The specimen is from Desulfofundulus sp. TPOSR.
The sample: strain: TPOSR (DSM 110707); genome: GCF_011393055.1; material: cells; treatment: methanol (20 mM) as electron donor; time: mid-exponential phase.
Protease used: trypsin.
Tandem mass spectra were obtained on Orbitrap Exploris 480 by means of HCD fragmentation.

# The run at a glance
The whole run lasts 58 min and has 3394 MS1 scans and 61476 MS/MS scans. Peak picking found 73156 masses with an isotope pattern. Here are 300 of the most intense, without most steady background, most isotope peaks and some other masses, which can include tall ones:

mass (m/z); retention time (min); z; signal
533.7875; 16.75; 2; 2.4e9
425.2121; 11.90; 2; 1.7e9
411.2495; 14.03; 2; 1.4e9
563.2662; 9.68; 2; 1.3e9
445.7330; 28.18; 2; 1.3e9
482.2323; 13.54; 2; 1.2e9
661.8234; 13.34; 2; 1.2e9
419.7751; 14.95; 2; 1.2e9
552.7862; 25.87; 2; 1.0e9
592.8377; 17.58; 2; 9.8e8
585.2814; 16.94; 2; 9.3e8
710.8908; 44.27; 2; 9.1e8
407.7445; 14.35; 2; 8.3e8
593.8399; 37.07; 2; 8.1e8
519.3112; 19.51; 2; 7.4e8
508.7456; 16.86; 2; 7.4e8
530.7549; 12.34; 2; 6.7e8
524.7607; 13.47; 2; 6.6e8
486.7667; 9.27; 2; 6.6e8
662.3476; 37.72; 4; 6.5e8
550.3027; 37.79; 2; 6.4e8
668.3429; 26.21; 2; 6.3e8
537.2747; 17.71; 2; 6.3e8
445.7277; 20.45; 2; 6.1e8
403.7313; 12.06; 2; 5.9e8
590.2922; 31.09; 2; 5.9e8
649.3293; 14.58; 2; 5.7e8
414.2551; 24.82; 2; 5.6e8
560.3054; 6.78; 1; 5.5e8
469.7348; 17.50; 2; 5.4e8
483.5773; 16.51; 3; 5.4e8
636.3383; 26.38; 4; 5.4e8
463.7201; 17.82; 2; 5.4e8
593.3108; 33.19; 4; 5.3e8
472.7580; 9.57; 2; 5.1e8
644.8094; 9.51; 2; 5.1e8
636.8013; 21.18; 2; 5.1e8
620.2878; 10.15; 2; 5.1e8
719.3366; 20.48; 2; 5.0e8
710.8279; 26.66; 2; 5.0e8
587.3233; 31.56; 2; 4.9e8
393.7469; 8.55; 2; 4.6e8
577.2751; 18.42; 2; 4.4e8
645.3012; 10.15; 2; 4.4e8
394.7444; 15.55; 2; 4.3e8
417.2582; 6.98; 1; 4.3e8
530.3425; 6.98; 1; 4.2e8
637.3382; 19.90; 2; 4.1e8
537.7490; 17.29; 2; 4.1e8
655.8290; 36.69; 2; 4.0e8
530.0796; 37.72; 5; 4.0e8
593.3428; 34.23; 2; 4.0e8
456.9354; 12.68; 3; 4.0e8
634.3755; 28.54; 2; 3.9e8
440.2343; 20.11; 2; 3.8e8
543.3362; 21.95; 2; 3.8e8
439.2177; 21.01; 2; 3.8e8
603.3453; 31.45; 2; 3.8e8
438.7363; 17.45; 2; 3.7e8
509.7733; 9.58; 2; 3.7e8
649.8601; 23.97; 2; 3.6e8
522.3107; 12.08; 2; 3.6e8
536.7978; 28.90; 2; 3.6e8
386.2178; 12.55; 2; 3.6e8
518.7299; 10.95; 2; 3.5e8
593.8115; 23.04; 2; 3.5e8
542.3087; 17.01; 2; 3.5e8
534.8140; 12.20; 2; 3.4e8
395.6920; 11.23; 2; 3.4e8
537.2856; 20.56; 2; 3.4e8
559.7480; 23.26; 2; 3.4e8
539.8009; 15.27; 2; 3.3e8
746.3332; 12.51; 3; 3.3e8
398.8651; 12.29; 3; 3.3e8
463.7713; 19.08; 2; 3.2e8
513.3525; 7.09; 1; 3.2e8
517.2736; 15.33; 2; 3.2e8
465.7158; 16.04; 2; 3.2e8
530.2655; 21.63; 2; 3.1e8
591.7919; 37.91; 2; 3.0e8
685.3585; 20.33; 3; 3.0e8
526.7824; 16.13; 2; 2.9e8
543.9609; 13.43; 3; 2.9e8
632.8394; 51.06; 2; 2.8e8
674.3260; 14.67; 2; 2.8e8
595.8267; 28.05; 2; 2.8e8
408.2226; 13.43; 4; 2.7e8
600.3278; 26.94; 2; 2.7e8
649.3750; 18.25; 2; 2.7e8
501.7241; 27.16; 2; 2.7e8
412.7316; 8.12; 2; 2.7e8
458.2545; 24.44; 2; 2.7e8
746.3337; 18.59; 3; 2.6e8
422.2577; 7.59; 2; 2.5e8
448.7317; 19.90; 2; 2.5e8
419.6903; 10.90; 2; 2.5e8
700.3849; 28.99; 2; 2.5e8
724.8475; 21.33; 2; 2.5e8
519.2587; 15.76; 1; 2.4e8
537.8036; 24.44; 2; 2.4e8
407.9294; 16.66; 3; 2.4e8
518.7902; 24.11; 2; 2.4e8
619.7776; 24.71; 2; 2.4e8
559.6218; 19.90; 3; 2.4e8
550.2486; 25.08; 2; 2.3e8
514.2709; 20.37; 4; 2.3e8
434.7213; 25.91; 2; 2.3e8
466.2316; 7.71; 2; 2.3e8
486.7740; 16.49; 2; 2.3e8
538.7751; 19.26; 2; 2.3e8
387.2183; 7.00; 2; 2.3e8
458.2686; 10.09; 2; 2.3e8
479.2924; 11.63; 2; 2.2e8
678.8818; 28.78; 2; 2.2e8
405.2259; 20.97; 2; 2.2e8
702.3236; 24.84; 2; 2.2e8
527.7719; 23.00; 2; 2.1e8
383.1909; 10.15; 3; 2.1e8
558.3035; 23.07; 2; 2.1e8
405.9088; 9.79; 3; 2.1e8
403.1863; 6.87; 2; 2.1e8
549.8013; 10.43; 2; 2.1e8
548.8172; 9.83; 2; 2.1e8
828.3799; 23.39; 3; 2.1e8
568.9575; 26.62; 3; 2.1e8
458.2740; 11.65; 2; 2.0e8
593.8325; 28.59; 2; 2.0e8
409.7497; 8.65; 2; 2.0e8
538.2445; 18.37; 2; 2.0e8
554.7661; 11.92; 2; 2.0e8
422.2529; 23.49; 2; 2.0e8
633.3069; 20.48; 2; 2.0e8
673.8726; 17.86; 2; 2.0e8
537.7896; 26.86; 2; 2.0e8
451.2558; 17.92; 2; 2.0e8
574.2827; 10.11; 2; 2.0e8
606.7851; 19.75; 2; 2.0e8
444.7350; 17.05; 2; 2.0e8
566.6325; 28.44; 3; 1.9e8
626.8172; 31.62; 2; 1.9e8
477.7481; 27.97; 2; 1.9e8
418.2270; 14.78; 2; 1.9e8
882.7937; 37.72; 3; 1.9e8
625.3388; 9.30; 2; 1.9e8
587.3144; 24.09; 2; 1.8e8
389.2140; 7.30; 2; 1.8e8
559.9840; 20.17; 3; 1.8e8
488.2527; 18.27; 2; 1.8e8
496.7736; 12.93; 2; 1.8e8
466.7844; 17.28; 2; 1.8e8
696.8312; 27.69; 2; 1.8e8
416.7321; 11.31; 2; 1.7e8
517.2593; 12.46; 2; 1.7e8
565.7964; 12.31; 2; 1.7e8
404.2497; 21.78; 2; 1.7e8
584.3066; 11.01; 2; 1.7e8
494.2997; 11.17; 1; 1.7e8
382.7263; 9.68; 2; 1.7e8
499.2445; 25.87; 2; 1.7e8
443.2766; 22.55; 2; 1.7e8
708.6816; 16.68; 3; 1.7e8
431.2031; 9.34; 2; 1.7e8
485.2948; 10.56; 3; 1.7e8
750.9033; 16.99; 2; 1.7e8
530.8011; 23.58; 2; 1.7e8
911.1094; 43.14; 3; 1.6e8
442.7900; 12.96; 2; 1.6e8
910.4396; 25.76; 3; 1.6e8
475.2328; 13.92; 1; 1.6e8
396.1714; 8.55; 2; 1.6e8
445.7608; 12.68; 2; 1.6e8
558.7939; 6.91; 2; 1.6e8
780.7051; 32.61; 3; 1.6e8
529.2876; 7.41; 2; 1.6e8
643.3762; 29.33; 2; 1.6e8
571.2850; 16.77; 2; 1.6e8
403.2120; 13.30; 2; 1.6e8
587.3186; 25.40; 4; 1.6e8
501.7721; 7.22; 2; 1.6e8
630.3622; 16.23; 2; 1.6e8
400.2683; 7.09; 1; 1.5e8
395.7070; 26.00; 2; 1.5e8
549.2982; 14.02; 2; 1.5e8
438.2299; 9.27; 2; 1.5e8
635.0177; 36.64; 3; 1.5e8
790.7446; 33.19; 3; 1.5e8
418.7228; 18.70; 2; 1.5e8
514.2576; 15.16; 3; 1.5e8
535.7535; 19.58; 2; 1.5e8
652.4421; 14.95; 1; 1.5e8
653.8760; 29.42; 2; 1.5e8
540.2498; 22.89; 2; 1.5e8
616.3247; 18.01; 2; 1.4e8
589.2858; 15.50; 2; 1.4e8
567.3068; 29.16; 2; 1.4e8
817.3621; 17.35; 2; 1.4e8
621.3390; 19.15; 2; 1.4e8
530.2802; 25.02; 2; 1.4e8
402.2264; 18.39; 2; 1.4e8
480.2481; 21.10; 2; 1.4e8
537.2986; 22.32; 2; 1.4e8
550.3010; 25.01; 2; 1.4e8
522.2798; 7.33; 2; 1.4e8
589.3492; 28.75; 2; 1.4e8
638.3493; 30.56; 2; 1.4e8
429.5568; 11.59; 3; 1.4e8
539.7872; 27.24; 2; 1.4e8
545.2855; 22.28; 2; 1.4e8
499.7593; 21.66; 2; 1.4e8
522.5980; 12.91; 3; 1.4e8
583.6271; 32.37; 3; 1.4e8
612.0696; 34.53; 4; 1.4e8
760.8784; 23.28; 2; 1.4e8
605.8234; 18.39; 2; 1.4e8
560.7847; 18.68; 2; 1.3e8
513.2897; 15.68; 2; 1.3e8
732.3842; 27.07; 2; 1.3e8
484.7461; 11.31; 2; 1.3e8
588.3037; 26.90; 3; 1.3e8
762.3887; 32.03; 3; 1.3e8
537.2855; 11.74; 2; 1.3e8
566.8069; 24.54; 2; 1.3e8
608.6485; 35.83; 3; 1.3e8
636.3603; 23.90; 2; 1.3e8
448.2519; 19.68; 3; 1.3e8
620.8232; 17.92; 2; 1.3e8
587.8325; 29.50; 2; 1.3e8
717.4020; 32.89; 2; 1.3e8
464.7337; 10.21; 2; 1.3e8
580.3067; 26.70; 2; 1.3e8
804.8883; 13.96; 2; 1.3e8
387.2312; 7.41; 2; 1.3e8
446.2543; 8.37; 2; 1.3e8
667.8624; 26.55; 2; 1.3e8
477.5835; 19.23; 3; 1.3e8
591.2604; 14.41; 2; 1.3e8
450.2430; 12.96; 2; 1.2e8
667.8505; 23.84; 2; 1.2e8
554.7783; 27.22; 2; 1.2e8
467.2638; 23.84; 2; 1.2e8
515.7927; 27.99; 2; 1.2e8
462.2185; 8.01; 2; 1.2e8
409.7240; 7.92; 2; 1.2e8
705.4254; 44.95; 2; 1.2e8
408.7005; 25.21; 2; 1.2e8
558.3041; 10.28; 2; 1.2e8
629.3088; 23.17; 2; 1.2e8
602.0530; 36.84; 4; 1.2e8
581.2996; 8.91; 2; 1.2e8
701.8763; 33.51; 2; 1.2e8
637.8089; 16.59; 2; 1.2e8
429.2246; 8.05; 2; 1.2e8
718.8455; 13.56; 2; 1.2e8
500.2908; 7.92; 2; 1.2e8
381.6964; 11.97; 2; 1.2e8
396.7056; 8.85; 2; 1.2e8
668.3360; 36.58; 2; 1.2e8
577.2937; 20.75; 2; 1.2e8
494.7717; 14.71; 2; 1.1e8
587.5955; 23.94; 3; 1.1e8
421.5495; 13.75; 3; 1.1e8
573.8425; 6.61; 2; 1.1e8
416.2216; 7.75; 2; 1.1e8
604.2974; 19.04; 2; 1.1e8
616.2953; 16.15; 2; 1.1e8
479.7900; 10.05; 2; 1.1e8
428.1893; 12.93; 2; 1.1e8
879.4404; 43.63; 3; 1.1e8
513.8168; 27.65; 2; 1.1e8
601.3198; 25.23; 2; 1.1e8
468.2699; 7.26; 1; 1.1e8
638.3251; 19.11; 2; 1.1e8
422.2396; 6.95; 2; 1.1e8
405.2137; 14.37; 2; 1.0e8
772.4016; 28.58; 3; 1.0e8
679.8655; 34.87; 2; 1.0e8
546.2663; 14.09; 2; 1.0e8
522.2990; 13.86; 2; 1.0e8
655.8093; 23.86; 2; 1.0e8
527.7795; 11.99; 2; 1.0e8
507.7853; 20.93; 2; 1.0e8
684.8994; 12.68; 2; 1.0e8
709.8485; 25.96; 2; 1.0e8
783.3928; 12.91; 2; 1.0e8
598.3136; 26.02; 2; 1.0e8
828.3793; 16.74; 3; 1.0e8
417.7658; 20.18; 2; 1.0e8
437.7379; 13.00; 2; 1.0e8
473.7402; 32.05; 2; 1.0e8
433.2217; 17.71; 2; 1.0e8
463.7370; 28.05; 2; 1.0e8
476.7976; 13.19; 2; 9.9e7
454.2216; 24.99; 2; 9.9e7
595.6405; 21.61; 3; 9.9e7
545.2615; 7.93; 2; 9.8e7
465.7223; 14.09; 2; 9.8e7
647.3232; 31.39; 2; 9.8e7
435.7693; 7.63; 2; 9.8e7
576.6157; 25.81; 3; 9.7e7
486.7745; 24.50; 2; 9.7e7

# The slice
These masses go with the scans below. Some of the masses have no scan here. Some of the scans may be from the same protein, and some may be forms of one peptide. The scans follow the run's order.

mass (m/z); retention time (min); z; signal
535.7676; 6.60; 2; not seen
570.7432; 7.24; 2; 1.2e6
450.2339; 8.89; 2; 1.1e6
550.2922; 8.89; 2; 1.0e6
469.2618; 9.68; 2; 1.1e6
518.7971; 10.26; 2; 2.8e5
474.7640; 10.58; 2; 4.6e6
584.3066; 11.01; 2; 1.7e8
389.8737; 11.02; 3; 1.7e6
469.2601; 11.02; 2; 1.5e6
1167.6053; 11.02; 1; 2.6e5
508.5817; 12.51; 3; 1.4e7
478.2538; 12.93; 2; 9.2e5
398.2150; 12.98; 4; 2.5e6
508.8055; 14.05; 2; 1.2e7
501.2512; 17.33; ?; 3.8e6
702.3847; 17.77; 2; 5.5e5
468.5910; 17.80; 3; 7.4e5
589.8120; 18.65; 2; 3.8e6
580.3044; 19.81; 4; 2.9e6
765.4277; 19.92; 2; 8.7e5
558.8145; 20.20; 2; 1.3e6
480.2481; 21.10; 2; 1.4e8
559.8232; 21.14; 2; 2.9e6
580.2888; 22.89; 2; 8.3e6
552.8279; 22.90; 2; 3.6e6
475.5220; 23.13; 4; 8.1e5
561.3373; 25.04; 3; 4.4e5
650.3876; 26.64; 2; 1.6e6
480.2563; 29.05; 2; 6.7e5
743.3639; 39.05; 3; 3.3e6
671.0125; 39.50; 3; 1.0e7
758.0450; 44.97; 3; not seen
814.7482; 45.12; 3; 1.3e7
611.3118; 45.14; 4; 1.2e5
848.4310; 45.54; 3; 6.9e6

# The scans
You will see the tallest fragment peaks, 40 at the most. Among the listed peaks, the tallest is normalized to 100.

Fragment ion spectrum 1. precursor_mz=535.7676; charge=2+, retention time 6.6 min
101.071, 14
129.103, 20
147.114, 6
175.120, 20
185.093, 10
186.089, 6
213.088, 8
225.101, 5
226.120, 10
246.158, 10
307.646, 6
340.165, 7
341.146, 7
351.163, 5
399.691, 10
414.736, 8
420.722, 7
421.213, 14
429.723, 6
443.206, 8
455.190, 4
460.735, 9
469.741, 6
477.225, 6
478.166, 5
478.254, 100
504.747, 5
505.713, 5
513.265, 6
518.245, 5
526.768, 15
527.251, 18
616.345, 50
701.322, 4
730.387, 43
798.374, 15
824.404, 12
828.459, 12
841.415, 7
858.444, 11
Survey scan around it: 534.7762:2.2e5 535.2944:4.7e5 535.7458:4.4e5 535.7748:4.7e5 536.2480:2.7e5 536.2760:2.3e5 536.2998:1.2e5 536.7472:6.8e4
Sequence: DPQNPTKDR
Certainty: 99%
What each peak is: 101.071 (imm(Q)); 175.120 (y1); 185.093 (a2); 213.088 (b2); 226.120 (PQ internal); 340.165 (PQN internal); 341.146 (b3); 420.722 (y7-H2O 2+); 421.213 (y7-NH3 2+); 429.723 (y7 2+); 455.190 (b4); 469.741 (y8-NH3 2+); 478.254 (y8 2+); 526.768 (precursor-H2O 2+); 527.251 (precursor-NH3 2+); 616.345 (y5); 730.387 (y6); 841.415 (y7-NH3); 858.444 (y7)

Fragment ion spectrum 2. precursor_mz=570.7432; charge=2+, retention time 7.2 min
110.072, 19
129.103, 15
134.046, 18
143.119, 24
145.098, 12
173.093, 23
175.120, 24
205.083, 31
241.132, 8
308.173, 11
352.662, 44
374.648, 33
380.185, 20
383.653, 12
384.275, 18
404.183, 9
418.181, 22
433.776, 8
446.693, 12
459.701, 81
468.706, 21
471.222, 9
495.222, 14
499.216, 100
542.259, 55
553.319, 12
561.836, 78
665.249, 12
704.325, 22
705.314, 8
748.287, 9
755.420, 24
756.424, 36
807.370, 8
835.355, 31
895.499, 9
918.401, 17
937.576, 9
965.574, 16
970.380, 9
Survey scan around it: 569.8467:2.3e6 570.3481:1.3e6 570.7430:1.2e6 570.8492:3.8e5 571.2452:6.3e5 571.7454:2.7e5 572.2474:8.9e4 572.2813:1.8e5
Sequence: AVHSHDGMTAD
Certainty: 99%
What each peak is: 110.072 (imm(H)); 134.046 (y1); 143.119 (a2); 205.083 (y2); 308.173 (b3); 352.662 (b7 2+); 418.181 (b8 2+); 459.701 (b9-H2O 2+); 468.706 (b9 2+); 495.222 (b10-H2O 2+); 835.355 (b8); 918.401 (b9-H2O); 970.380 (y9)

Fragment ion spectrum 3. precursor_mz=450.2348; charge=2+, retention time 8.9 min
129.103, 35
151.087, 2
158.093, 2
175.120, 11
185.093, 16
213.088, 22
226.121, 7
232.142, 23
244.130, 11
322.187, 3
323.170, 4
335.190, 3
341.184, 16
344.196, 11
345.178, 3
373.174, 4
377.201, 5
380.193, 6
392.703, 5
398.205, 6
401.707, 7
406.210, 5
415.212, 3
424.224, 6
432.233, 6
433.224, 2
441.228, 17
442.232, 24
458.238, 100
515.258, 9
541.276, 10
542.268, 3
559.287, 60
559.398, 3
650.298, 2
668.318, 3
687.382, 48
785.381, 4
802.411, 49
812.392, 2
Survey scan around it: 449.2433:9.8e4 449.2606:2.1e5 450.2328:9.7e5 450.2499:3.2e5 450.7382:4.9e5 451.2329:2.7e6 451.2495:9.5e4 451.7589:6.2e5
Sequence: PDKTPEGR
Certainty: 99%
What each peak is: 158.093 (y1-NH3); 175.120 (y1); 185.093 (a2); 213.088 (b2); 232.142 (y2); 244.130 (DK internal); 323.170 (b3-H2O); 335.190 (y6-H2O 2+); 341.184 (b3); 344.196 (y6 2+); 345.178 (DKT internal); 392.703 (y7-H2O 2+); 401.707 (y7 2+); 424.224 (b4-H2O); 441.228 (precursor-H2O 2+); 442.232 (b4); 458.238 (y4); 541.276 (y5-H2O); 559.287 (y5); 687.382 (y6); 785.381 (y7-NH3); 802.411 (y7)

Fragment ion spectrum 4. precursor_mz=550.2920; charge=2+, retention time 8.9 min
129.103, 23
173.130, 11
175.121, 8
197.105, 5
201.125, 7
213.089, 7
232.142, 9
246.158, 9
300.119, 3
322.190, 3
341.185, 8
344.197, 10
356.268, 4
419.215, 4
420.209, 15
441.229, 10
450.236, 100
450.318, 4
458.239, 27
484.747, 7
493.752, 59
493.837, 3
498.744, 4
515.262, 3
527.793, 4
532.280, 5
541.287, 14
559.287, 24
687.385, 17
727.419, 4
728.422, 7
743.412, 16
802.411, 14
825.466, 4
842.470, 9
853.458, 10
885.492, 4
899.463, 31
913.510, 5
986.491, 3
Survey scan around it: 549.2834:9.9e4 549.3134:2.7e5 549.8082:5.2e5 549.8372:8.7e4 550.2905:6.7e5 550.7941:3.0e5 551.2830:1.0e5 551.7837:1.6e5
Relative to scan 3, this peptide measures about 200.11 Da heavier. The two peak together, so the shorter may have broken off the longer in the ion source. Shared peaks include scan 3's y1, y2, y4, y5, y6, y6 2+ and y7.
Sequence: ISPDKTPEGR
Certainty: 99%
What each peak is: 173.130 (a2); 175.121 (y1); 201.125 (b2); 213.089 (PD internal); 232.142 (y2); 300.119 (SPD internal); 341.185 (PDK internal); 344.197 (y6 2+); 441.229 (y8-H2O 2+); 450.236 (y8 2+); 458.239 (y4); 484.747 (y9-H2O 2+); 493.752 (y9 2+); 541.287 (precursor-H2O 2+); 559.287 (y5); 687.385 (y6); 802.411 (y7); 899.463 (y8); 986.491 (y9)

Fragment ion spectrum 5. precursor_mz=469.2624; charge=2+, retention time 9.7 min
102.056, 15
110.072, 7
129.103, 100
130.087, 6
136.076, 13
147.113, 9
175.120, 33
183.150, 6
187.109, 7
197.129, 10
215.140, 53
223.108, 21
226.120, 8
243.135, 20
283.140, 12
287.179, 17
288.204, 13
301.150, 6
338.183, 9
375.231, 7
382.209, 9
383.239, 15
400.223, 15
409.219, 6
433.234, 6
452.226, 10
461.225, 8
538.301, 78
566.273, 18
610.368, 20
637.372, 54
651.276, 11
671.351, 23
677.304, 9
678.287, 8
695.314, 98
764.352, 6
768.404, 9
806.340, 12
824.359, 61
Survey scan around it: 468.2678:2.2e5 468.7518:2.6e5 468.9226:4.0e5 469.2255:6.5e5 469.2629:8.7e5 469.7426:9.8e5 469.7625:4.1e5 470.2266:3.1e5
Sequence: GDKVYTVR
Certainty: 99%
What each peak is: 136.076 (imm(Y)); 175.120 (y1); 283.140 (b3-H2O); 301.150 (b3); 375.231 (y3); 382.209 (b7 2+); 383.239 (y6 2+); 400.223 (b4); 538.301 (y4); 637.372 (y5)

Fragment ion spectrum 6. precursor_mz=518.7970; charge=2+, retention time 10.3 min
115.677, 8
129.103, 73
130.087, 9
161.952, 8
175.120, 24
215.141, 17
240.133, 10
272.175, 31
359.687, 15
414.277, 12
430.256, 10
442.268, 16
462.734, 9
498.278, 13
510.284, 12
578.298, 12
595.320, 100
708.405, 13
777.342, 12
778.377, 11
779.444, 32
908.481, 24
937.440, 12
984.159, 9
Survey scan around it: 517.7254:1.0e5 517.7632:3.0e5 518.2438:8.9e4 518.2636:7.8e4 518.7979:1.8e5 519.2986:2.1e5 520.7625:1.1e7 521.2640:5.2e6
Sequence: KEALPPEPR
Certainty: 99%
What each peak is: 175.120 (y1); 240.133 (b2-H2O); 272.175 (y2); 442.268 (b4); 510.284 (precursor-NH3 2+); 578.298 (y5-NH3); 595.320 (y5); 708.405 (y6); 779.444 (y7); 908.481 (y8)

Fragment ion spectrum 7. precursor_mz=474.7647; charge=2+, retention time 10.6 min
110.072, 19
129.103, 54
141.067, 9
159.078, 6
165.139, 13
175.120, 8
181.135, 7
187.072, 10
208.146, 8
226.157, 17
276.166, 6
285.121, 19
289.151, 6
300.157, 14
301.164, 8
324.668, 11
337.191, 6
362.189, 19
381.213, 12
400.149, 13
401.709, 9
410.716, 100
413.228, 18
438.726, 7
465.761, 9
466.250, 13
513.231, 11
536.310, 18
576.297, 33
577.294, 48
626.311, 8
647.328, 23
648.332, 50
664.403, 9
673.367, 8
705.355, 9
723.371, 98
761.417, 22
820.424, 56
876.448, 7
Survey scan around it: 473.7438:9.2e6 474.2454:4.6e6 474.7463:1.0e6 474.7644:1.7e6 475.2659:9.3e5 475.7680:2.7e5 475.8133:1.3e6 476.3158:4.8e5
Sequence: KPPIIDHE
Certainty: 99%
What each peak is: 110.072 (imm(H)); 208.146 (b2-H2O); 226.157 (b2); 285.121 (y2); 362.189 (y6 2+); 400.149 (y3); 401.709 (y7-H2O 2+); 410.716 (y7 2+); 465.761 (precursor-H2O 2+); 466.250 (precursor-NH3 2+); 513.231 (y4); 536.310 (PPIID internal); 626.311 (y5); 664.403 (b6); 673.367 (PPIIDH internal); 705.355 (y6-H2O); 723.371 (y6); 820.424 (y7)

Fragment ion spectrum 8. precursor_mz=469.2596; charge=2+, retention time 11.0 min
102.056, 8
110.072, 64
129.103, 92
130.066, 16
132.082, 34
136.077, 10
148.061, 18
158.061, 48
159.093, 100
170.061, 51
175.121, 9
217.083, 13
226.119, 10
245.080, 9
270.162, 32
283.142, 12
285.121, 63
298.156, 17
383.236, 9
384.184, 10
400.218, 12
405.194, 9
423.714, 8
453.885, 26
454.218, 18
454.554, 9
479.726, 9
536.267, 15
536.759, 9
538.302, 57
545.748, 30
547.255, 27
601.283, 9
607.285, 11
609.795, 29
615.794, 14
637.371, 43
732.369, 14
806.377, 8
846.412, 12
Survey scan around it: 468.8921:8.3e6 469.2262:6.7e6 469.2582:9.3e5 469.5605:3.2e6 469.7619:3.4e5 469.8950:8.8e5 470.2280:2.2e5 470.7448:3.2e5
The same precursor as scan 5. Shared peaks include that scan's b4, y1, y4, y5 and y6 2+.
Sequence: GDKVYTVR
Certainty: 99%
What each peak is: 136.077 (imm(Y)); 175.121 (y1); 283.142 (b3-H2O); 383.236 (y6 2+); 400.218 (b4); 538.302 (y4); 637.371 (y5)

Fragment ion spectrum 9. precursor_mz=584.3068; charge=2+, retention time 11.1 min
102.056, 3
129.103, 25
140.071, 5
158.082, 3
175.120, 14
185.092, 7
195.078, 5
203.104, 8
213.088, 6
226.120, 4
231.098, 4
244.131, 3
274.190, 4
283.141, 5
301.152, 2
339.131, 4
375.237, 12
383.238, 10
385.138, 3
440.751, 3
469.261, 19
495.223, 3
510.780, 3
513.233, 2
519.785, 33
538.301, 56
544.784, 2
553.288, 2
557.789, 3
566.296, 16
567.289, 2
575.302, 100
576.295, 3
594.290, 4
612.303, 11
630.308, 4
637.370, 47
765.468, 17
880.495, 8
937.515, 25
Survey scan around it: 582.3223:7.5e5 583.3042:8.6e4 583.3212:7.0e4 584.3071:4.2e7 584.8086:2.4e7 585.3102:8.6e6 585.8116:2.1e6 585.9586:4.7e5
Compared with scan 5, the neutral mass is about 230.09 Da heavier. The peaks in common include scan 5's y1, y3, y4, y5 and y6 2+. Moved by the same mass: scan 5's b4 to 630.308 (b6 here).
Sequence: ETGDKVYTVR
Certainty: 99%
What each peak is: 102.056 (a1); 175.120 (y1); 203.104 (a2); 213.088 (b2-H2O); 231.098 (b2); 244.131 (DK internal); 274.190 (y2); 301.152 (GDK internal); 375.237 (y3); 383.238 (y6 2+); 385.138 (b4-H2O); 440.751 (y7 2+); 469.261 (y8 2+); 510.780 (y9-H2O 2+); 513.233 (b5-H2O); 519.785 (y9 2+); 538.301 (y4); 575.302 (precursor-H2O 2+); 612.303 (b6-H2O); 630.308 (b6); 637.370 (y5); 765.468 (y6); 880.495 (y7); 937.515 (y8)

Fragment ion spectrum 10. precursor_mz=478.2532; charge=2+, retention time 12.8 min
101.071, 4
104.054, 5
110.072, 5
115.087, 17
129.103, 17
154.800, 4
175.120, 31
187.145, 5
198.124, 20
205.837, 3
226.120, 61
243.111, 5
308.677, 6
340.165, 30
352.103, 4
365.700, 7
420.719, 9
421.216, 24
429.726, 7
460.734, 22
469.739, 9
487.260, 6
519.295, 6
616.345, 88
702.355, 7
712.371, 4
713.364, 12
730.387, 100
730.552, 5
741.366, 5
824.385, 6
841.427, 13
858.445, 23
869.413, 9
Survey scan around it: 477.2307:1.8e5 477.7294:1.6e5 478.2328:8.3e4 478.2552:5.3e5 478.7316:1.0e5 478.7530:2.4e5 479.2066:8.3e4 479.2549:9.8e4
Compared with scan 1, this peptide measures about 115.03 Da lighter. The peaks in common include that scan's y1, y5, y6, y7 and y7 2+. Moved by the same mass: scan 1's b3 to 226.120 (b2 here), b4 to 340.165 (b3 here).
Sequence: PQNPTKDR
Certainty: 99%
What each peak is: 101.071 (imm(Q)); 175.120 (y1); 198.124 (a2); 226.120 (b2); 243.111 (QN internal); 308.677 (y5 2+); 340.165 (b3); 365.700 (y6 2+); 420.719 (y7-H2O 2+); 421.216 (y7-NH3 2+); 429.726 (y7 2+); 469.739 (precursor-NH3 2+); 519.295 (y4); 616.345 (y5); 712.371 (y6-H2O); 713.364 (y6-NH3); 730.387 (y6); 841.427 (y7-NH3); 858.445 (y7)

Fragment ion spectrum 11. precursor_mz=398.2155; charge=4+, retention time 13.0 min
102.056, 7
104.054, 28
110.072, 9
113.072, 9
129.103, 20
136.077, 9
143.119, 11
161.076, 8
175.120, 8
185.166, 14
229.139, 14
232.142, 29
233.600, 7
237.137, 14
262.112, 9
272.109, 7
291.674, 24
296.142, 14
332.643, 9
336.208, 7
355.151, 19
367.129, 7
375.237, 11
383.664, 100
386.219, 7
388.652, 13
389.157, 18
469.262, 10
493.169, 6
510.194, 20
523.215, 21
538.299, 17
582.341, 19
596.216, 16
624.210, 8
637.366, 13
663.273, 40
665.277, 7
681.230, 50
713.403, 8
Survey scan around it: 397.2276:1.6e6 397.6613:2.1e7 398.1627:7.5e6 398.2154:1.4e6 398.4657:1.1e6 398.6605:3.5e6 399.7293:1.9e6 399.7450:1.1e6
Relative to scan 9, the neutral mass is about 422.23 Da heavier. The peaks in common include scan 9's y1, y3, y4, y5 and y8 2+.
Sequence: VHVSETGDKVYTVR
Certainty: 90%
What each peak is: 102.056 (imm(E)); 110.072 (imm(H)); 136.077 (imm(Y)); 175.120 (y1); 237.137 (b2); 336.208 (b3); 375.237 (y3); 469.262 (y8 2+); 538.299 (y4); 637.366 (y5)

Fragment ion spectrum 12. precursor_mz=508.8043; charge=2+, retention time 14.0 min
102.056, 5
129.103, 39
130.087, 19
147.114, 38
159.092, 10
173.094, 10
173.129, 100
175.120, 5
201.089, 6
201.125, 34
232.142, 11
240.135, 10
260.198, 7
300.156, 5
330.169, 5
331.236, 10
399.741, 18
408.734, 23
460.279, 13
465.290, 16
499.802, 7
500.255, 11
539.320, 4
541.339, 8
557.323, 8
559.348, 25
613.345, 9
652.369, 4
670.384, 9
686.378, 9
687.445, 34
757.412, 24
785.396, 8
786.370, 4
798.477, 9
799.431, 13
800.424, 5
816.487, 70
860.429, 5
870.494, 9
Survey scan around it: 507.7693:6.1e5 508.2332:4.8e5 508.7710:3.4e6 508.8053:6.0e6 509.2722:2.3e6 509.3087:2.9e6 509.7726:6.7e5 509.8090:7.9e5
Sequence: SLEKVEALK
Certainty: 99%
What each peak is: 102.056 (imm(E)); 129.103 (y1-H2O); 130.087 (y1-NH3); 147.114 (y1); 173.094 (EA-CO internal); 173.129 (a2); 201.089 (EA internal); 201.125 (b2); 260.198 (y2); 300.156 (VEA internal); 330.169 (b3); 331.236 (y3); 399.741 (y7-H2O 2+); 460.279 (y4); 465.290 (y8 2+); 499.802 (precursor-H2O 2+); 539.320 (b5-H2O); 541.339 (y5-H2O); 559.348 (y5); 686.378 (b6); 687.445 (y6); 757.412 (b7); 798.477 (y7-H2O); 816.487 (y7); 870.494 (b8)

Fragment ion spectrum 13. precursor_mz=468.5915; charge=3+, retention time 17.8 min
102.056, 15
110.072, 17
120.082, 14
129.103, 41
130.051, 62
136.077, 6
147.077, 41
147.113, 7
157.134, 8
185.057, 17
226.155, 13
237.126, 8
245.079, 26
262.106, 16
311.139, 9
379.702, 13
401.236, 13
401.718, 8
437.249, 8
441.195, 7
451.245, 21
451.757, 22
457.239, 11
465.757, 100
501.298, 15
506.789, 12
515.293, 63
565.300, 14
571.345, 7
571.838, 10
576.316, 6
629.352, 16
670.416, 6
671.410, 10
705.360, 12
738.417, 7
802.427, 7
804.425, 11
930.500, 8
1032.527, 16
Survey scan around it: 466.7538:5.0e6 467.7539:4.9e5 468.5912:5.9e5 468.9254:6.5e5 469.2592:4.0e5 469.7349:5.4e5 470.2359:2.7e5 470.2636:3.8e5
Sequence: KPPIIDHEVIDQ
Certainty: 99%
What each peak is: 102.056 (imm(E)); 110.072 (imm(H)); 130.051 (y1-NH3); 147.077 (y1); 226.155 (b2); 245.079 (y2-NH3); 262.106 (y2); 401.236 (b7 2+); 457.239 (b8-NH3 2+); 465.757 (b8 2+); 515.293 (b9 2+); 571.838 (b10 2+); 576.316 (PIIDH internal); 629.352 (b11 2+); 705.360 (PIIDHE internal); 930.500 (b8)

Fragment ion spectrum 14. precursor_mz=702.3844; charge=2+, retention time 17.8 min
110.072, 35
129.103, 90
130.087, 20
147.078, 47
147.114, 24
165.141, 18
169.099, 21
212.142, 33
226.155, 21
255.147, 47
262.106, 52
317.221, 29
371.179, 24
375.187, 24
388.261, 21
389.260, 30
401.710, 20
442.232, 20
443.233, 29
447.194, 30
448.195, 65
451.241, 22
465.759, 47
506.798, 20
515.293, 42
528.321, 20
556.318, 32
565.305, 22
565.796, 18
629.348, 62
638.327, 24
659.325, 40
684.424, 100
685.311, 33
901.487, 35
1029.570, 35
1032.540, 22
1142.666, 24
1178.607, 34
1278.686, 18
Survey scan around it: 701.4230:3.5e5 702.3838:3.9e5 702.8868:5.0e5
The same neutral mass as scan 13, at another charge and at about the same time. Recurring here: scan 13's b2, b8 2+, b9 2+, b11 2+, y1 and y2.
Sequence: KPPIIDHEVIDQ
Certainty: 99%
What each peak is: 110.072 (imm(H)); 147.078 (y1); 226.155 (b2); 262.106 (y2); 375.187 (y3); 465.759 (b8 2+); 515.293 (b9 2+); 629.348 (b11 2+); 638.327 (y11 2+); 1029.570 (b9); 1142.666 (b10); 1178.607 (y10)

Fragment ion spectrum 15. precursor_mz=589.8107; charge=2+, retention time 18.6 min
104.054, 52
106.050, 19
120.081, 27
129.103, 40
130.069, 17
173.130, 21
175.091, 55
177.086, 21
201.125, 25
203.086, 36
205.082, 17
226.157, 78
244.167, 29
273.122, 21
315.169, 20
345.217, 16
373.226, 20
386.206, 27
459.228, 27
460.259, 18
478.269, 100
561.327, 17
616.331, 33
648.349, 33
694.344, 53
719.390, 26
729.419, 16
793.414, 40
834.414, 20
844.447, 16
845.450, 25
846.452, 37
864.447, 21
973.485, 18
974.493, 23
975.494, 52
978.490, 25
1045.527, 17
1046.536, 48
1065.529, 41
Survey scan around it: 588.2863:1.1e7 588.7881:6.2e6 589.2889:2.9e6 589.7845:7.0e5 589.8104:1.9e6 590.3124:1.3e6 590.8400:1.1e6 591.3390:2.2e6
Sequence: ISNAVSEPKFS
Certainty: 99%
What each peak is: 106.050 (y1); 120.081 (imm(F)); 173.130 (a2); 201.125 (b2); 273.122 (SNA internal); 315.169 (b3); 373.226 (PKF internal); 386.206 (b4); 460.259 (y4-H2O); 478.269 (y4); 694.344 (y6); 793.414 (y7); 864.447 (y8); 978.490 (y9); 1065.529 (y10)

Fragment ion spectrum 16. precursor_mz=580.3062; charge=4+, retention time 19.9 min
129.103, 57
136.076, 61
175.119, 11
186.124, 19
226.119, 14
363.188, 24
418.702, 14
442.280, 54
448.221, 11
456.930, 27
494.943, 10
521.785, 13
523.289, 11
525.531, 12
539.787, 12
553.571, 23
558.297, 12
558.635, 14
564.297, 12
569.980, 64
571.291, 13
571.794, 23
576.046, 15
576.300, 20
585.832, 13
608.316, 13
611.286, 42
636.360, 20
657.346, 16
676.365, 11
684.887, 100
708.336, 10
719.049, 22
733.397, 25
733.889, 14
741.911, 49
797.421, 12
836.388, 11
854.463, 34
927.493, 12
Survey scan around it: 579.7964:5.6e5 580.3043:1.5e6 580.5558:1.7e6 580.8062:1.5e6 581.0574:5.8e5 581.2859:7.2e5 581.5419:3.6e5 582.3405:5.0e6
Sequence: FGKYDPQNPTKDRITDIGPR
Certainty: 99%
What each peak is: 136.076 (imm(Y)); 175.119 (y1); 186.124 (GK internal); 226.119 (PQ internal); 418.702 (b7 2+); 442.280 (y4); 456.930 (y12 3+); 494.943 (y13 3+); 521.785 (y9 2+); 569.980 (y15 3+); 576.046 (precursor-NH3 4+); 576.300 (precursor-NH3 4+ isotope); 585.832 (y10 2+); 608.316 (y16 3+); 611.286 (b5); 636.360 (y11 2+); 676.365 (y12-NH3 2+); 684.887 (y12 2+); 708.336 (b6); 733.397 (y13-NH3 2+); 741.911 (y13 2+); 797.421 (y14-NH3 2+); 836.388 (b7); 854.463 (y15 2+)

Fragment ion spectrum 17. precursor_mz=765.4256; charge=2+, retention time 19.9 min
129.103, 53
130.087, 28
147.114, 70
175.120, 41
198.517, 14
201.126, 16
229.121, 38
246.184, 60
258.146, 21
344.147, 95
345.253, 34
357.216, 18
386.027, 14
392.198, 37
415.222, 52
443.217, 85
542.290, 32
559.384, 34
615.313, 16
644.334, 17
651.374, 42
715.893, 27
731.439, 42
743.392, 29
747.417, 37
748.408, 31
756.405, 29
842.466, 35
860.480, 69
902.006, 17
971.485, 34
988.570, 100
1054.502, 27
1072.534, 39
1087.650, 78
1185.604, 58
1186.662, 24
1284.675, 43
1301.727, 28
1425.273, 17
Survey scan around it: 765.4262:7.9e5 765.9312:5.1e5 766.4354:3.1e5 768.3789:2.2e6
Sequence: VEDVVKEGDTIVVK
Certainty: 90%
What each peak is: 129.103 (y1-H2O); 130.087 (y1-NH3); 147.114 (y1); 201.126 (a2); 229.121 (b2); 246.184 (y2); 258.146 (KE internal); 344.147 (b3); 345.253 (y3); 357.216 (y7-H2O 2+); 415.222 (a4); 443.217 (b4); 542.290 (b5); 559.384 (y5); 651.374 (y12 2+); 715.893 (y13 2+); 731.439 (y7); 842.466 (y8-H2O); 860.480 (y8); 971.485 (b9); 988.570 (y9); 1054.502 (b10-H2O); 1072.534 (b10); 1087.650 (y10); 1185.604 (b11); 1284.675 (b12); 1301.727 (y12)

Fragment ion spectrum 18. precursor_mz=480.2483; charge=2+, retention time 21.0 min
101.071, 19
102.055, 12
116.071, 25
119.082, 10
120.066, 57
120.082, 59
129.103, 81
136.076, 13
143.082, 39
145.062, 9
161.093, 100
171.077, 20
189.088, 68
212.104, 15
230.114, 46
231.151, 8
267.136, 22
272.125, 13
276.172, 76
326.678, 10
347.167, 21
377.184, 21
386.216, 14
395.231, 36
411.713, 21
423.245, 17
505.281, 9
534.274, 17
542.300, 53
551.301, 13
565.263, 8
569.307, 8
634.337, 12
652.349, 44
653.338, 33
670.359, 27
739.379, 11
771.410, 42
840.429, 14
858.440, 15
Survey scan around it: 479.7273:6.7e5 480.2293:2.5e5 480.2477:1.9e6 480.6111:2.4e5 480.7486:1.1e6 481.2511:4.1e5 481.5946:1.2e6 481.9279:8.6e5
Sequence: TSTQFKFT
Certainty: 99%
What each peak is: 101.071 (imm(Q)); 102.055 (y1-H2O); 120.066 (y1); 120.082 (imm(F)); 161.093 (a2); 171.077 (b2-H2O); 189.088 (b2); 212.104 (TQ-H2O internal); 230.114 (TQ internal); 267.136 (y2); 272.125 (b3-H2O); 276.172 (FK internal); 326.678 (y5-H2O 2+); 377.184 (TQF internal); 395.231 (y3); 411.713 (b7-H2O 2+); 423.245 (FKF internal); 505.281 (TQFK internal); 542.300 (y4); 551.301 (QFKF internal); 565.263 (b5); 652.349 (y5-H2O); 653.338 (y5-NH3); 670.359 (y5); 771.410 (y6); 840.429 (b7); 858.440 (y7)

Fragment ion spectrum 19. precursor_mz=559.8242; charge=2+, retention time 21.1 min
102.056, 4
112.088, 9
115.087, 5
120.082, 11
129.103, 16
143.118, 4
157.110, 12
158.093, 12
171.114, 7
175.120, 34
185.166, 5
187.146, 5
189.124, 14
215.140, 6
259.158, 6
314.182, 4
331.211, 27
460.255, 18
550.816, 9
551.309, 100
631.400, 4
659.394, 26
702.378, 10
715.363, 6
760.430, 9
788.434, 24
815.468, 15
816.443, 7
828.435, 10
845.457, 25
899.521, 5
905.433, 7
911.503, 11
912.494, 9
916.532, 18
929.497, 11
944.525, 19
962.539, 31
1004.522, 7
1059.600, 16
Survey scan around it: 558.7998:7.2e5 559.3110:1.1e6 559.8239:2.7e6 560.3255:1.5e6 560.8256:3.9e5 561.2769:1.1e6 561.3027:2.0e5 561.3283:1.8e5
Sequence: RFILEEGVR
Certainty: 99%
What each peak is: 102.056 (imm(E)); 112.088 (imm(R-NH3)); 120.082 (imm(F)); 157.110 (y1-H2O); 158.093 (y1-NH3); 175.120 (y1); 314.182 (y3-NH3); 331.211 (y3); 460.255 (y4); 550.816 (precursor-H2O 2+); 551.309 (precursor-NH3 2+); 631.400 (a5); 659.394 (b5); 702.378 (y6); 788.434 (b6); 815.468 (y7); 828.435 (b7-NH3); 845.457 (b7); 916.532 (a8); 944.525 (b8); 962.539 (y8)

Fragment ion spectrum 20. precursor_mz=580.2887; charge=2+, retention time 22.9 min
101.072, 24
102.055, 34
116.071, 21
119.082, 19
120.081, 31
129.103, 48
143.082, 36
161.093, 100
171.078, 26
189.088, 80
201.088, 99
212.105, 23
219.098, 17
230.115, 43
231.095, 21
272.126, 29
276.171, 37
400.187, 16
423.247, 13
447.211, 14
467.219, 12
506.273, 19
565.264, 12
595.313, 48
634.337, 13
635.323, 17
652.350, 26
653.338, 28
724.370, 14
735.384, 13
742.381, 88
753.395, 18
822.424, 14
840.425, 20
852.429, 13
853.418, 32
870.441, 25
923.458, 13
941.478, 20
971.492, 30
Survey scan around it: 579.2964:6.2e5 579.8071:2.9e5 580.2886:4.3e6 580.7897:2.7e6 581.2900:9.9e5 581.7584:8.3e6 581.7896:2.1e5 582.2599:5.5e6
Relative to scan 18, this peptide measures about 200.08 Da heavier. The peaks in common include that scan's b2, b5 and b7. Moved by the same mass: that scan's y2 to 467.219 (y4 here), y3 to 595.313 (y5 here), y4 to 742.381 (y6 here), y5 to 870.441 (y7 here), y6 to 971.492 (y8 here).
Sequence: TSTQFKFTEA
Certainty: 99%
What each peak is: 101.072 (imm(Q)); 102.055 (imm(E)); 120.081 (imm(F)); 161.093 (a2); 171.078 (b2-H2O); 189.088 (b2); 201.088 (y2-H2O); 212.105 (TQ-H2O internal); 219.098 (y2); 230.115 (TQ internal); 272.126 (b3-H2O); 276.171 (FK internal); 400.187 (b4-H2O); 467.219 (y4); 565.264 (b5); 595.313 (y5); 724.370 (y6-H2O); 742.381 (y6); 822.424 (b7-H2O); 840.425 (b7); 852.429 (y7-H2O); 853.418 (y7-NH3); 870.441 (y7); 941.478 (b8); 971.492 (y8)

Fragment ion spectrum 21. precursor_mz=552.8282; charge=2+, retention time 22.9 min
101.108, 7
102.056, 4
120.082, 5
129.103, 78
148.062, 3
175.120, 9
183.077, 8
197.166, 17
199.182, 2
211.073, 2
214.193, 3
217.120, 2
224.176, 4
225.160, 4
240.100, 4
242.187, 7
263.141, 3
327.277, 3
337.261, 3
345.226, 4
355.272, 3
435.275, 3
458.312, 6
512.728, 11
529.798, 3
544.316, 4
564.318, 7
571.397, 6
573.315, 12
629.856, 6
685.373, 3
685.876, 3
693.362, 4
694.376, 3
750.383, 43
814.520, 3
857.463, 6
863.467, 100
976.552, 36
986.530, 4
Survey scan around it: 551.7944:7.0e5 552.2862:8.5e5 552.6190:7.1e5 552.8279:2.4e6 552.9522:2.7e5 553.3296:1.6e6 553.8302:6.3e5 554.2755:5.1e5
Sequence: KIIGEEFIR
Certainty: 99%
What each peak is: 101.108 (a1); 102.056 (imm(E)); 120.082 (imm(F)); 175.120 (y1); 214.193 (a2); 224.176 (b2-H2O); 225.160 (b2-NH3); 242.187 (b2); 327.277 (a3); 337.261 (b3-H2O); 355.272 (b3); 435.275 (y3); 544.316 (precursor-NH3 2+); 564.318 (y4); 693.362 (y5); 750.383 (y6); 863.467 (y7); 976.552 (y8)

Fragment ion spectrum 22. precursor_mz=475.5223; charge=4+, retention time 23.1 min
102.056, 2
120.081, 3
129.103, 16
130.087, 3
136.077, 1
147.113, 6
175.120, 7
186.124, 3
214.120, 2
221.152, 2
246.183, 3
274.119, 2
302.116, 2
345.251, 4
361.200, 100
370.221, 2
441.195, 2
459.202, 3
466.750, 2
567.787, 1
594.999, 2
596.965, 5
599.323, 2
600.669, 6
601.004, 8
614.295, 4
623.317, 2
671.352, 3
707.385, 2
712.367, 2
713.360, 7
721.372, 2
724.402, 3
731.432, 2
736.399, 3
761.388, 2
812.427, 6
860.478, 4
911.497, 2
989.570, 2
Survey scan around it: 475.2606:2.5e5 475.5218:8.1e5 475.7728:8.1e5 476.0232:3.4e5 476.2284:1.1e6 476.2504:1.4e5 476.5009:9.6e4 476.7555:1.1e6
Against scan 17, the neutral mass is about 369.22 Da heavier. Shared peaks include that scan's y1, y2, y3, y7 and y8. Moved by the same mass: that scan's b3 to 713.360 (b6 here), b4 to 812.427 (b7 here), b5 to 911.497 (b8 here).
Sequence: VNRVEDVVKEGDTIVVK
Certainty: 99%
What each peak is: 102.056 (imm(E)); 129.103 (y1-H2O); 130.087 (y1-NH3); 147.113 (y1); 186.124 (a2); 214.120 (b2); 246.183 (y2); 345.251 (y3); 370.221 (b3); 600.669 (y16 3+); 601.004 (y16 3+ isotope); 707.385 (y13-NH3 2+); 712.367 (b13-H2O 2+); 713.360 (b6); 721.372 (b13 2+); 731.432 (y7); 812.427 (b7); 860.478 (y8); 911.497 (b8)

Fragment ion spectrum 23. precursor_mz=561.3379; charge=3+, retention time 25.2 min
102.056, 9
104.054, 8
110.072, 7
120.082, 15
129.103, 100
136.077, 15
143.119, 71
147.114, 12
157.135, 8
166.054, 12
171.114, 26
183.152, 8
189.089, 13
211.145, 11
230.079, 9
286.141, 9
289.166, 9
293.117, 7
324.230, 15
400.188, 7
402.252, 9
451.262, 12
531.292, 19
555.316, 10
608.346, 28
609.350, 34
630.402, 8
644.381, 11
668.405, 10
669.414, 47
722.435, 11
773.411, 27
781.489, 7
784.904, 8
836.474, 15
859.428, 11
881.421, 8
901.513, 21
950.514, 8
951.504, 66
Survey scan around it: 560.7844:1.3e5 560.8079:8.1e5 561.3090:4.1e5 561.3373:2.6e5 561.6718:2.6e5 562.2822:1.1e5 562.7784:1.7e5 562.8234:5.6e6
Sequence: SEKPILIKEIEIGGR
Certainty: 99%
What each peak is: 102.056 (imm(E)); 189.089 (a2); 289.166 (y3); 324.230 (PIL internal); 402.252 (y4); 451.262 (y8 2+); 531.292 (y5); 555.316 (b5); 644.381 (y6); 668.405 (b6); 669.414 (y12 2+); 773.411 (y7); 781.489 (b7); 901.513 (y8)

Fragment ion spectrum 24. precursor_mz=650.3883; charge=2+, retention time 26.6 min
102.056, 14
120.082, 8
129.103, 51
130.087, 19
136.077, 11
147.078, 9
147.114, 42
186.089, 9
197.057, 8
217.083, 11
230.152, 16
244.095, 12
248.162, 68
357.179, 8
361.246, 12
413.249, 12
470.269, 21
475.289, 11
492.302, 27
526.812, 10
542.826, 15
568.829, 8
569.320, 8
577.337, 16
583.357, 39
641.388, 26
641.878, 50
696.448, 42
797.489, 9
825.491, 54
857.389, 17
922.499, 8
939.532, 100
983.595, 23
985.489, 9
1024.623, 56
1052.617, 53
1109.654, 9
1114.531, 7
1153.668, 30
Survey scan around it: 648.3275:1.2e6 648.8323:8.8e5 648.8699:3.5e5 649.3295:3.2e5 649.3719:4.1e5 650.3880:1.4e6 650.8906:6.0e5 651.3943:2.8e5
Sequence: RALEIIENITK
Certainty: 99%
What each peak is: 102.056 (imm(E)); 129.103 (y1-H2O); 130.087 (y1-NH3); 147.114 (y1); 230.152 (y2-H2O); 244.095 (EN internal); 248.162 (y2); 357.179 (IEN internal); 361.246 (y3); 413.249 (b7 2+); 470.269 (b4); 475.289 (y4); 526.812 (b9 2+); 568.829 (b10-NH3 2+); 577.337 (b10 2+); 583.357 (b5); 641.388 (precursor-H2O 2+); 641.878 (precursor-NH3 2+); 696.448 (b6); 797.489 (a7); 825.491 (b7); 922.499 (b8-NH3); 939.532 (b8); 1024.623 (a9); 1052.617 (b9); 1153.668 (b10)

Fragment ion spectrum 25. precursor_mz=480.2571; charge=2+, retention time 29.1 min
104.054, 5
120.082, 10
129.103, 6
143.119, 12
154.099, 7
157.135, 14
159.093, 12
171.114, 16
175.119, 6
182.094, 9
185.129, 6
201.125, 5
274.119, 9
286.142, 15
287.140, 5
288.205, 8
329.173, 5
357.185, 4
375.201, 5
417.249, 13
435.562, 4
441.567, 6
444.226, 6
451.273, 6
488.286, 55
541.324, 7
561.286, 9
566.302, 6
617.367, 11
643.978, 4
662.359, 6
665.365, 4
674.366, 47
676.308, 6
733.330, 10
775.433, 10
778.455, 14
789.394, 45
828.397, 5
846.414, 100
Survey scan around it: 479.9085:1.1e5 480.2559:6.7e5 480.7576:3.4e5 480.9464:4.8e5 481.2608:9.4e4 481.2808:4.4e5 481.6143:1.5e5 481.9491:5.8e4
Sequence: LGDWAERI
Certainty: 90%
What each peak is: 143.119 (a2); 159.093 (imm(W)); 171.114 (b2); 286.142 (b3); 288.205 (y2); 329.173 (y5-NH3 2+); 417.249 (y3); 488.286 (y4); 674.366 (y5); 789.394 (y6); 828.397 (b7); 846.414 (y7)

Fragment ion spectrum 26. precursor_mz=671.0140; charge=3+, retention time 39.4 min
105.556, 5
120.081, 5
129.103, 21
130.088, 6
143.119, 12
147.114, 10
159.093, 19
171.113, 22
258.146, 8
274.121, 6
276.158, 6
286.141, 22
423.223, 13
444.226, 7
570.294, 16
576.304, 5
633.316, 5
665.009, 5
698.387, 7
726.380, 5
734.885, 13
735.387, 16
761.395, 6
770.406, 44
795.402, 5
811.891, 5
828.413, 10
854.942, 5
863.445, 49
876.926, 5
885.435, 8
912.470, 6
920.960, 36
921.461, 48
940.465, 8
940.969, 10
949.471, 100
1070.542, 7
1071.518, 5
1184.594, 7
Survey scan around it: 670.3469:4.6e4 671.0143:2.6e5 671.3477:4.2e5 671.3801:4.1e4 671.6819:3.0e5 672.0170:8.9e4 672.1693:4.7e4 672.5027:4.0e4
Against scan 25, the neutral mass is about 1051.52 Da heavier. Shared peaks include that scan's b2, b3 and b7.
Sequence: LGDWAERIGWEKFFEK
Certainty: 99%
What each peak is: 120.081 (imm(F)); 129.103 (y1-H2O); 130.088 (y1-NH3); 143.119 (a2); 147.114 (y1); 159.093 (imm(W)); 171.113 (b2); 258.146 (a3); 276.158 (y2); 286.141 (b3); 423.223 (y3); 444.226 (WEK internal); 570.294 (y4); 633.316 (y15 3+); 665.009 (precursor-H2O 3+); 698.387 (y5); 726.380 (y11-NH3 2+); 734.885 (y11 2+); 735.387 (y11 2+ isotope); 761.395 (y12-H2O 2+); 770.406 (y12 2+); 828.413 (b7); 854.942 (y13-NH3 2+); 863.445 (y13 2+); 920.960 (y14 2+); 921.461 (y14 2+ isotope); 940.465 (y15-H2O 2+); 940.969 (y15-NH3 2+); 949.471 (y15 2+); 1070.542 (y8); 1184.594 (b10)

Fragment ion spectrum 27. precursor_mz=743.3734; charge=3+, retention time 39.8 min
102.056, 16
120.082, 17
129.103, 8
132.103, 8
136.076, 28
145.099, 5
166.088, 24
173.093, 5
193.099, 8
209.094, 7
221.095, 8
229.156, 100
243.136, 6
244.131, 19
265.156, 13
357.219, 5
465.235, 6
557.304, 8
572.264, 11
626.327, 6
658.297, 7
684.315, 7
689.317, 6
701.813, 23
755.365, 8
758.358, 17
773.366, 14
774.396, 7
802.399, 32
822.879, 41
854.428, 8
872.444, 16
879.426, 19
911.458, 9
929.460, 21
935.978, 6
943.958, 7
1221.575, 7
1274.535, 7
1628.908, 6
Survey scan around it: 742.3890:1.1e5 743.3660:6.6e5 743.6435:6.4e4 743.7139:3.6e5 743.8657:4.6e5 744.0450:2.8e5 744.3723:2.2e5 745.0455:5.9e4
Sequence: SHHNVGGLPEDMQLELIEPL
Certainty: 99%
What each peak is: 102.056 (imm(E)); 132.103 (y1); 229.156 (y2); 243.136 (LE internal); 572.264 (b11 2+); 689.317 (b7); 701.813 (b13 2+); 758.358 (b14 2+); 802.399 (b8); 822.879 (b15 2+); 879.426 (b16 2+)

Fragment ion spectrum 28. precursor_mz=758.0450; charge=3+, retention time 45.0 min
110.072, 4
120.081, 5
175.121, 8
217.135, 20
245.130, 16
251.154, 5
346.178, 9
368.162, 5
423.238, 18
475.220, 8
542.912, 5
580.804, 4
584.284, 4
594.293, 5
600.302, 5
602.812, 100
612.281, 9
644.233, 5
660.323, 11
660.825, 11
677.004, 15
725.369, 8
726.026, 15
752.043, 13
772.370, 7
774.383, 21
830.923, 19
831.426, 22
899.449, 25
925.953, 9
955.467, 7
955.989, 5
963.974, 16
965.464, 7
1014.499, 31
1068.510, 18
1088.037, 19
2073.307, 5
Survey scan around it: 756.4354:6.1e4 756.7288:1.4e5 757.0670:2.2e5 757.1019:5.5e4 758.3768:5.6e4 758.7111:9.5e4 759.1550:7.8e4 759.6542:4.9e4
Sequence: PFTEHLIDDYRLAYDTFR
Certainty: 99%
What each peak is: 110.072 (imm(H)); 120.081 (imm(F)); 175.121 (y1); 217.135 (a2); 245.130 (b2); 251.154 (HL internal); 346.178 (b3); 423.238 (y3); 475.220 (b4); 584.284 (a5); 594.293 (y9-NH3 2+); 602.812 (y9 2+); 612.281 (b5); 660.323 (y10 2+); 660.825 (y10 2+ isotope); 725.369 (b6); 752.043 (precursor-H2O 3+); 772.370 (y6); 774.383 (y12 2+); 830.923 (y13 2+); 831.426 (y13 2+ isotope); 899.449 (y14 2+); 955.467 (y15-NH3 2+); 963.974 (y15 2+); 1014.499 (y16 2+); 1068.510 (b9); 1088.037 (y17 2+)

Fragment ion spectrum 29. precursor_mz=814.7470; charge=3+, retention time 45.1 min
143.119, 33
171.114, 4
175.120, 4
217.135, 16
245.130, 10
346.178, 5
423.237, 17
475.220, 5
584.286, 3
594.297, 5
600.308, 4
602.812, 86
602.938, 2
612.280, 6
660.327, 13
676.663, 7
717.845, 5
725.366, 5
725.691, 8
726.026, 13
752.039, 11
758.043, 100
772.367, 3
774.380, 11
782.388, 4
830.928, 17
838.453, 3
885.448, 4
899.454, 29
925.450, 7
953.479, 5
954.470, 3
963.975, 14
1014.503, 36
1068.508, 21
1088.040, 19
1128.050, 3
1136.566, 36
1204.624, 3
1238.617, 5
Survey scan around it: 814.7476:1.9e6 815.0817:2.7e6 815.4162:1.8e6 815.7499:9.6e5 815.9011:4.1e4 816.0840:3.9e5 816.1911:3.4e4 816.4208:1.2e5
Against scan 28, the neutral mass is about 170.11 Da heavier. Recurring here: that scan's y9 2+, y10 2+, y12 2+, y13 2+, y14 2+, y15 2+, y16 2+ and y17 2+. Shifted by that mass: scan 28's b5 to 782.388 (b7 here), b9 to 1238.617 (b11 here).
Sequence: GIPFTEHLIDDYRLAYDTFR
Certainty: 99%
What each peak is: 143.119 (a2); 171.114 (b2); 175.120 (y1); 217.135 (PF-CO internal); 245.130 (PF internal); 346.178 (PFT internal); 423.237 (y3); 475.220 (PFTE internal); 594.297 (y9-NH3 2+); 602.812 (y9 2+); 612.280 (PFTEH internal); 660.327 (y10 2+); 717.845 (y11 2+); 725.366 (PFTEHL internal); 725.691 (y17 3+); 726.026 (y17 3+ isotope); 758.043 (y18 3+); 772.367 (y6); 774.380 (y12 2+); 782.388 (b7); 830.928 (y13 2+); 885.448 (y7); 899.454 (y14 2+); 963.975 (y15 2+); 1014.503 (y16 2+); 1088.040 (y17 2+); 1128.050 (y18-NH3 2+); 1136.566 (y18 2+); 1204.624 (y9); 1238.617 (b11)

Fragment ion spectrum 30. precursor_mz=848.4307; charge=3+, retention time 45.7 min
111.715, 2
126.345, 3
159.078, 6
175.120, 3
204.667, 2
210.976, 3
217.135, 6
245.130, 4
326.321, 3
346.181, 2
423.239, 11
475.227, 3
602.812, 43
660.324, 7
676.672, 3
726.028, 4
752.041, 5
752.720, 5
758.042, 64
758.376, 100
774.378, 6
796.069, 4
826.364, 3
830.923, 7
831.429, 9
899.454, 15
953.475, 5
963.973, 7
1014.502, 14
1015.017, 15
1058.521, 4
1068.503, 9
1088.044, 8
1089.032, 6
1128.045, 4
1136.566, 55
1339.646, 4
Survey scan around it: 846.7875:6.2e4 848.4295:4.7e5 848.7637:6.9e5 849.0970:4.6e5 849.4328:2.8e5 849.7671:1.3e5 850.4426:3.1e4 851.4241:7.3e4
Relative to scan 29, this peptide measures about 101.05 Da heavier. The peaks in common include scan 29's y12 2+, y13 2+, y14 2+, y15 2+, y16 2+, y17 2+, y18 2+ and y18 3+. Shifted by that mass: that scan's b11 to 1339.646 (b12 here).
Sequence: TGIPFTEHLIDDYRLAYDTFR
Certainty: 99%
What each peak is: 159.078 (b2); 175.120 (y1); 217.135 (PF-CO internal); 245.130 (PF internal); 346.181 (PFT internal); 423.239 (y3); 602.812 (y9 2+); 660.324 (y10 2+); 758.042 (y18 3+); 758.376 (y18 3+ isotope); 774.378 (y12 2+); 830.923 (y13 2+); 831.429 (y13 2+ isotope); 899.454 (y14 2+); 963.973 (y15 2+); 1014.502 (y16 2+); 1088.044 (y17 2+); 1128.045 (y18-NH3 2+); 1136.566 (y18 2+); 1339.646 (b12)

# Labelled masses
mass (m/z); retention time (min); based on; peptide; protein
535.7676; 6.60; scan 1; DPQNPTKDR; Dissimilatory sulfite reductase beta subunit (A0A1M6DA33)
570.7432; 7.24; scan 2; AVHSHDGMTAD; guaA
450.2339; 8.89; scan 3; PDKTPEGR; Dissimilatory sulfite reductase beta subunit (A0A1M6DA33)
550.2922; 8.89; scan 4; ISPDKTPEGR; Dissimilatory sulfite reductase beta subunit (A0A1M6DA33)
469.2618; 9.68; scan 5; GDKVYTVR; Dissimilatory sulfite reductase beta subunit (A0A1M6DA33)
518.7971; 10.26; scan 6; KEALPPEPR; pnp
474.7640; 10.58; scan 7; KPPIIDHE; Dissimilatory sulfite reductase beta subunit (A0A1M6DA33)
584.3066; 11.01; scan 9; ETGDKVYTVR; Dissimilatory sulfite reductase beta subunit (A0A1M6DA33)
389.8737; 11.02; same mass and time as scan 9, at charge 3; ETGDKVYTVR; Dissimilatory sulfite reductase beta subunit (A0A1M6DA33)
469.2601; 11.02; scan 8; GDKVYTVR; Dissimilatory sulfite reductase beta subunit (A0A1M6DA33)
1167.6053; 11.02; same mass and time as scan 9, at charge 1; ETGDKVYTVR; Dissimilatory sulfite reductase beta subunit (A0A1M6DA33)
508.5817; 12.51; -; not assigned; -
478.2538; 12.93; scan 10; PQNPTKDR; Dissimilatory sulfite reductase beta subunit (A0A1M6DA33)
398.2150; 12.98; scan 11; VHVSETGDKVYTVR; Dissimilatory sulfite reductase beta subunit (A0A1M6DA33)
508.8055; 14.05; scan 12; SLEKVEALK; Dissimilatory sulfite reductase beta subunit (A0A1M6DA33)
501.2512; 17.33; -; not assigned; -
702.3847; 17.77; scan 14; KPPIIDHEVIDQ; Dissimilatory sulfite reductase beta subunit (A0A1M6DA33)
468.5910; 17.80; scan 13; KPPIIDHEVIDQ; Dissimilatory sulfite reductase beta subunit (A0A1M6DA33)
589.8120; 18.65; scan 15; ISNAVSEPKFS; Dissimilatory sulfite reductase beta subunit (A0A1M6DA33)
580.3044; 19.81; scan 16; FGKYDPQNPTKDRITDIGPR; Dissimilatory sulfite reductase beta subunit (A0A1M6DA33)
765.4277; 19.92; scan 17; VEDVVKEGDTIVVK; pnp
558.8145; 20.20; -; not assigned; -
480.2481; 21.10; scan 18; TSTQFKFT; Dissimilatory sulfite reductase beta subunit (A0A1M6DA33)
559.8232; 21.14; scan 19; RFILEEGVR; pnp
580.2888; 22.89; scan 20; TSTQFKFTEA; Dissimilatory sulfite reductase beta subunit (A0A1M6DA33)
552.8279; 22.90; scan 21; KIIGEEFIR; guaA
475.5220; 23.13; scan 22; VNRVEDVVKEGDTIVVK; pnp
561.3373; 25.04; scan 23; SEKPILIKEIEIGGR; pnp
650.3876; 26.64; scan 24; RALEIIENITK; pnp
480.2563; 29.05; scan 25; LGDWAERI; Dissimilatory sulfite reductase beta subunit (A0A1M6DA33)
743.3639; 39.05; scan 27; SHHNVGGLPEDMQLELIEPL; guaA
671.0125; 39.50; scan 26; LGDWAERIGWEKFFEK; Dissimilatory sulfite reductase beta subunit (A0A1M6DA33)
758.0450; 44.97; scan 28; PFTEHLIDDYRLAYDTFR; Dissimilatory sulfite reductase beta subunit (A0A1M6DA33)
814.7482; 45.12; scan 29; GIPFTEHLIDDYRLAYDTFR; Dissimilatory sulfite reductase beta subunit (A0A1M6DA33)
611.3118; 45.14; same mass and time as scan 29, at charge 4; GIPFTEHLIDDYRLAYDTFR; Dissimilatory sulfite reductase beta subunit (A0A1M6DA33)
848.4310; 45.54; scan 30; TGIPFTEHLIDDYRLAYDTFR; Dissimilatory sulfite reductase beta subunit (A0A1M6DA33)

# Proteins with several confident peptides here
- Scans 1, 3, 4, 5, 7, 8, 9, 10, 11, 12, 13, 14, 15, 16, 18, 20, 25, 26, 28, 29 and 30: 19 peptides of Dissimilatory sulfite reductase beta subunit (SAMN02745219_00873, A0A1M6DA33, Desulfofundulus thermosubterraneus). These scans cover residues 8-27, 56-69, 110-118, 212-223, 239-248, 289-299 and 337-383 of its 395 residues.
- Scans 2, 21 and 27: 3 peptides of GMP synthase [glutamine-hydrolyzing] (guaA, A0A1M6IVY8, Desulfofundulus thermosubterraneus). These scans cover residues 301-309, 346-365 and 463-473 of its 514 residues.
- Scans 6, 17, 19, 22, 23 and 24: 6 peptides of Polyribonucleotide nucleotidyltransferase (pnp, A0A1M6B5I4, Desulfofundulus thermosubterraneus). These scans cover residues 2-16, 318-326, 618-628, 676-692 and 707-715 of its 731 residues.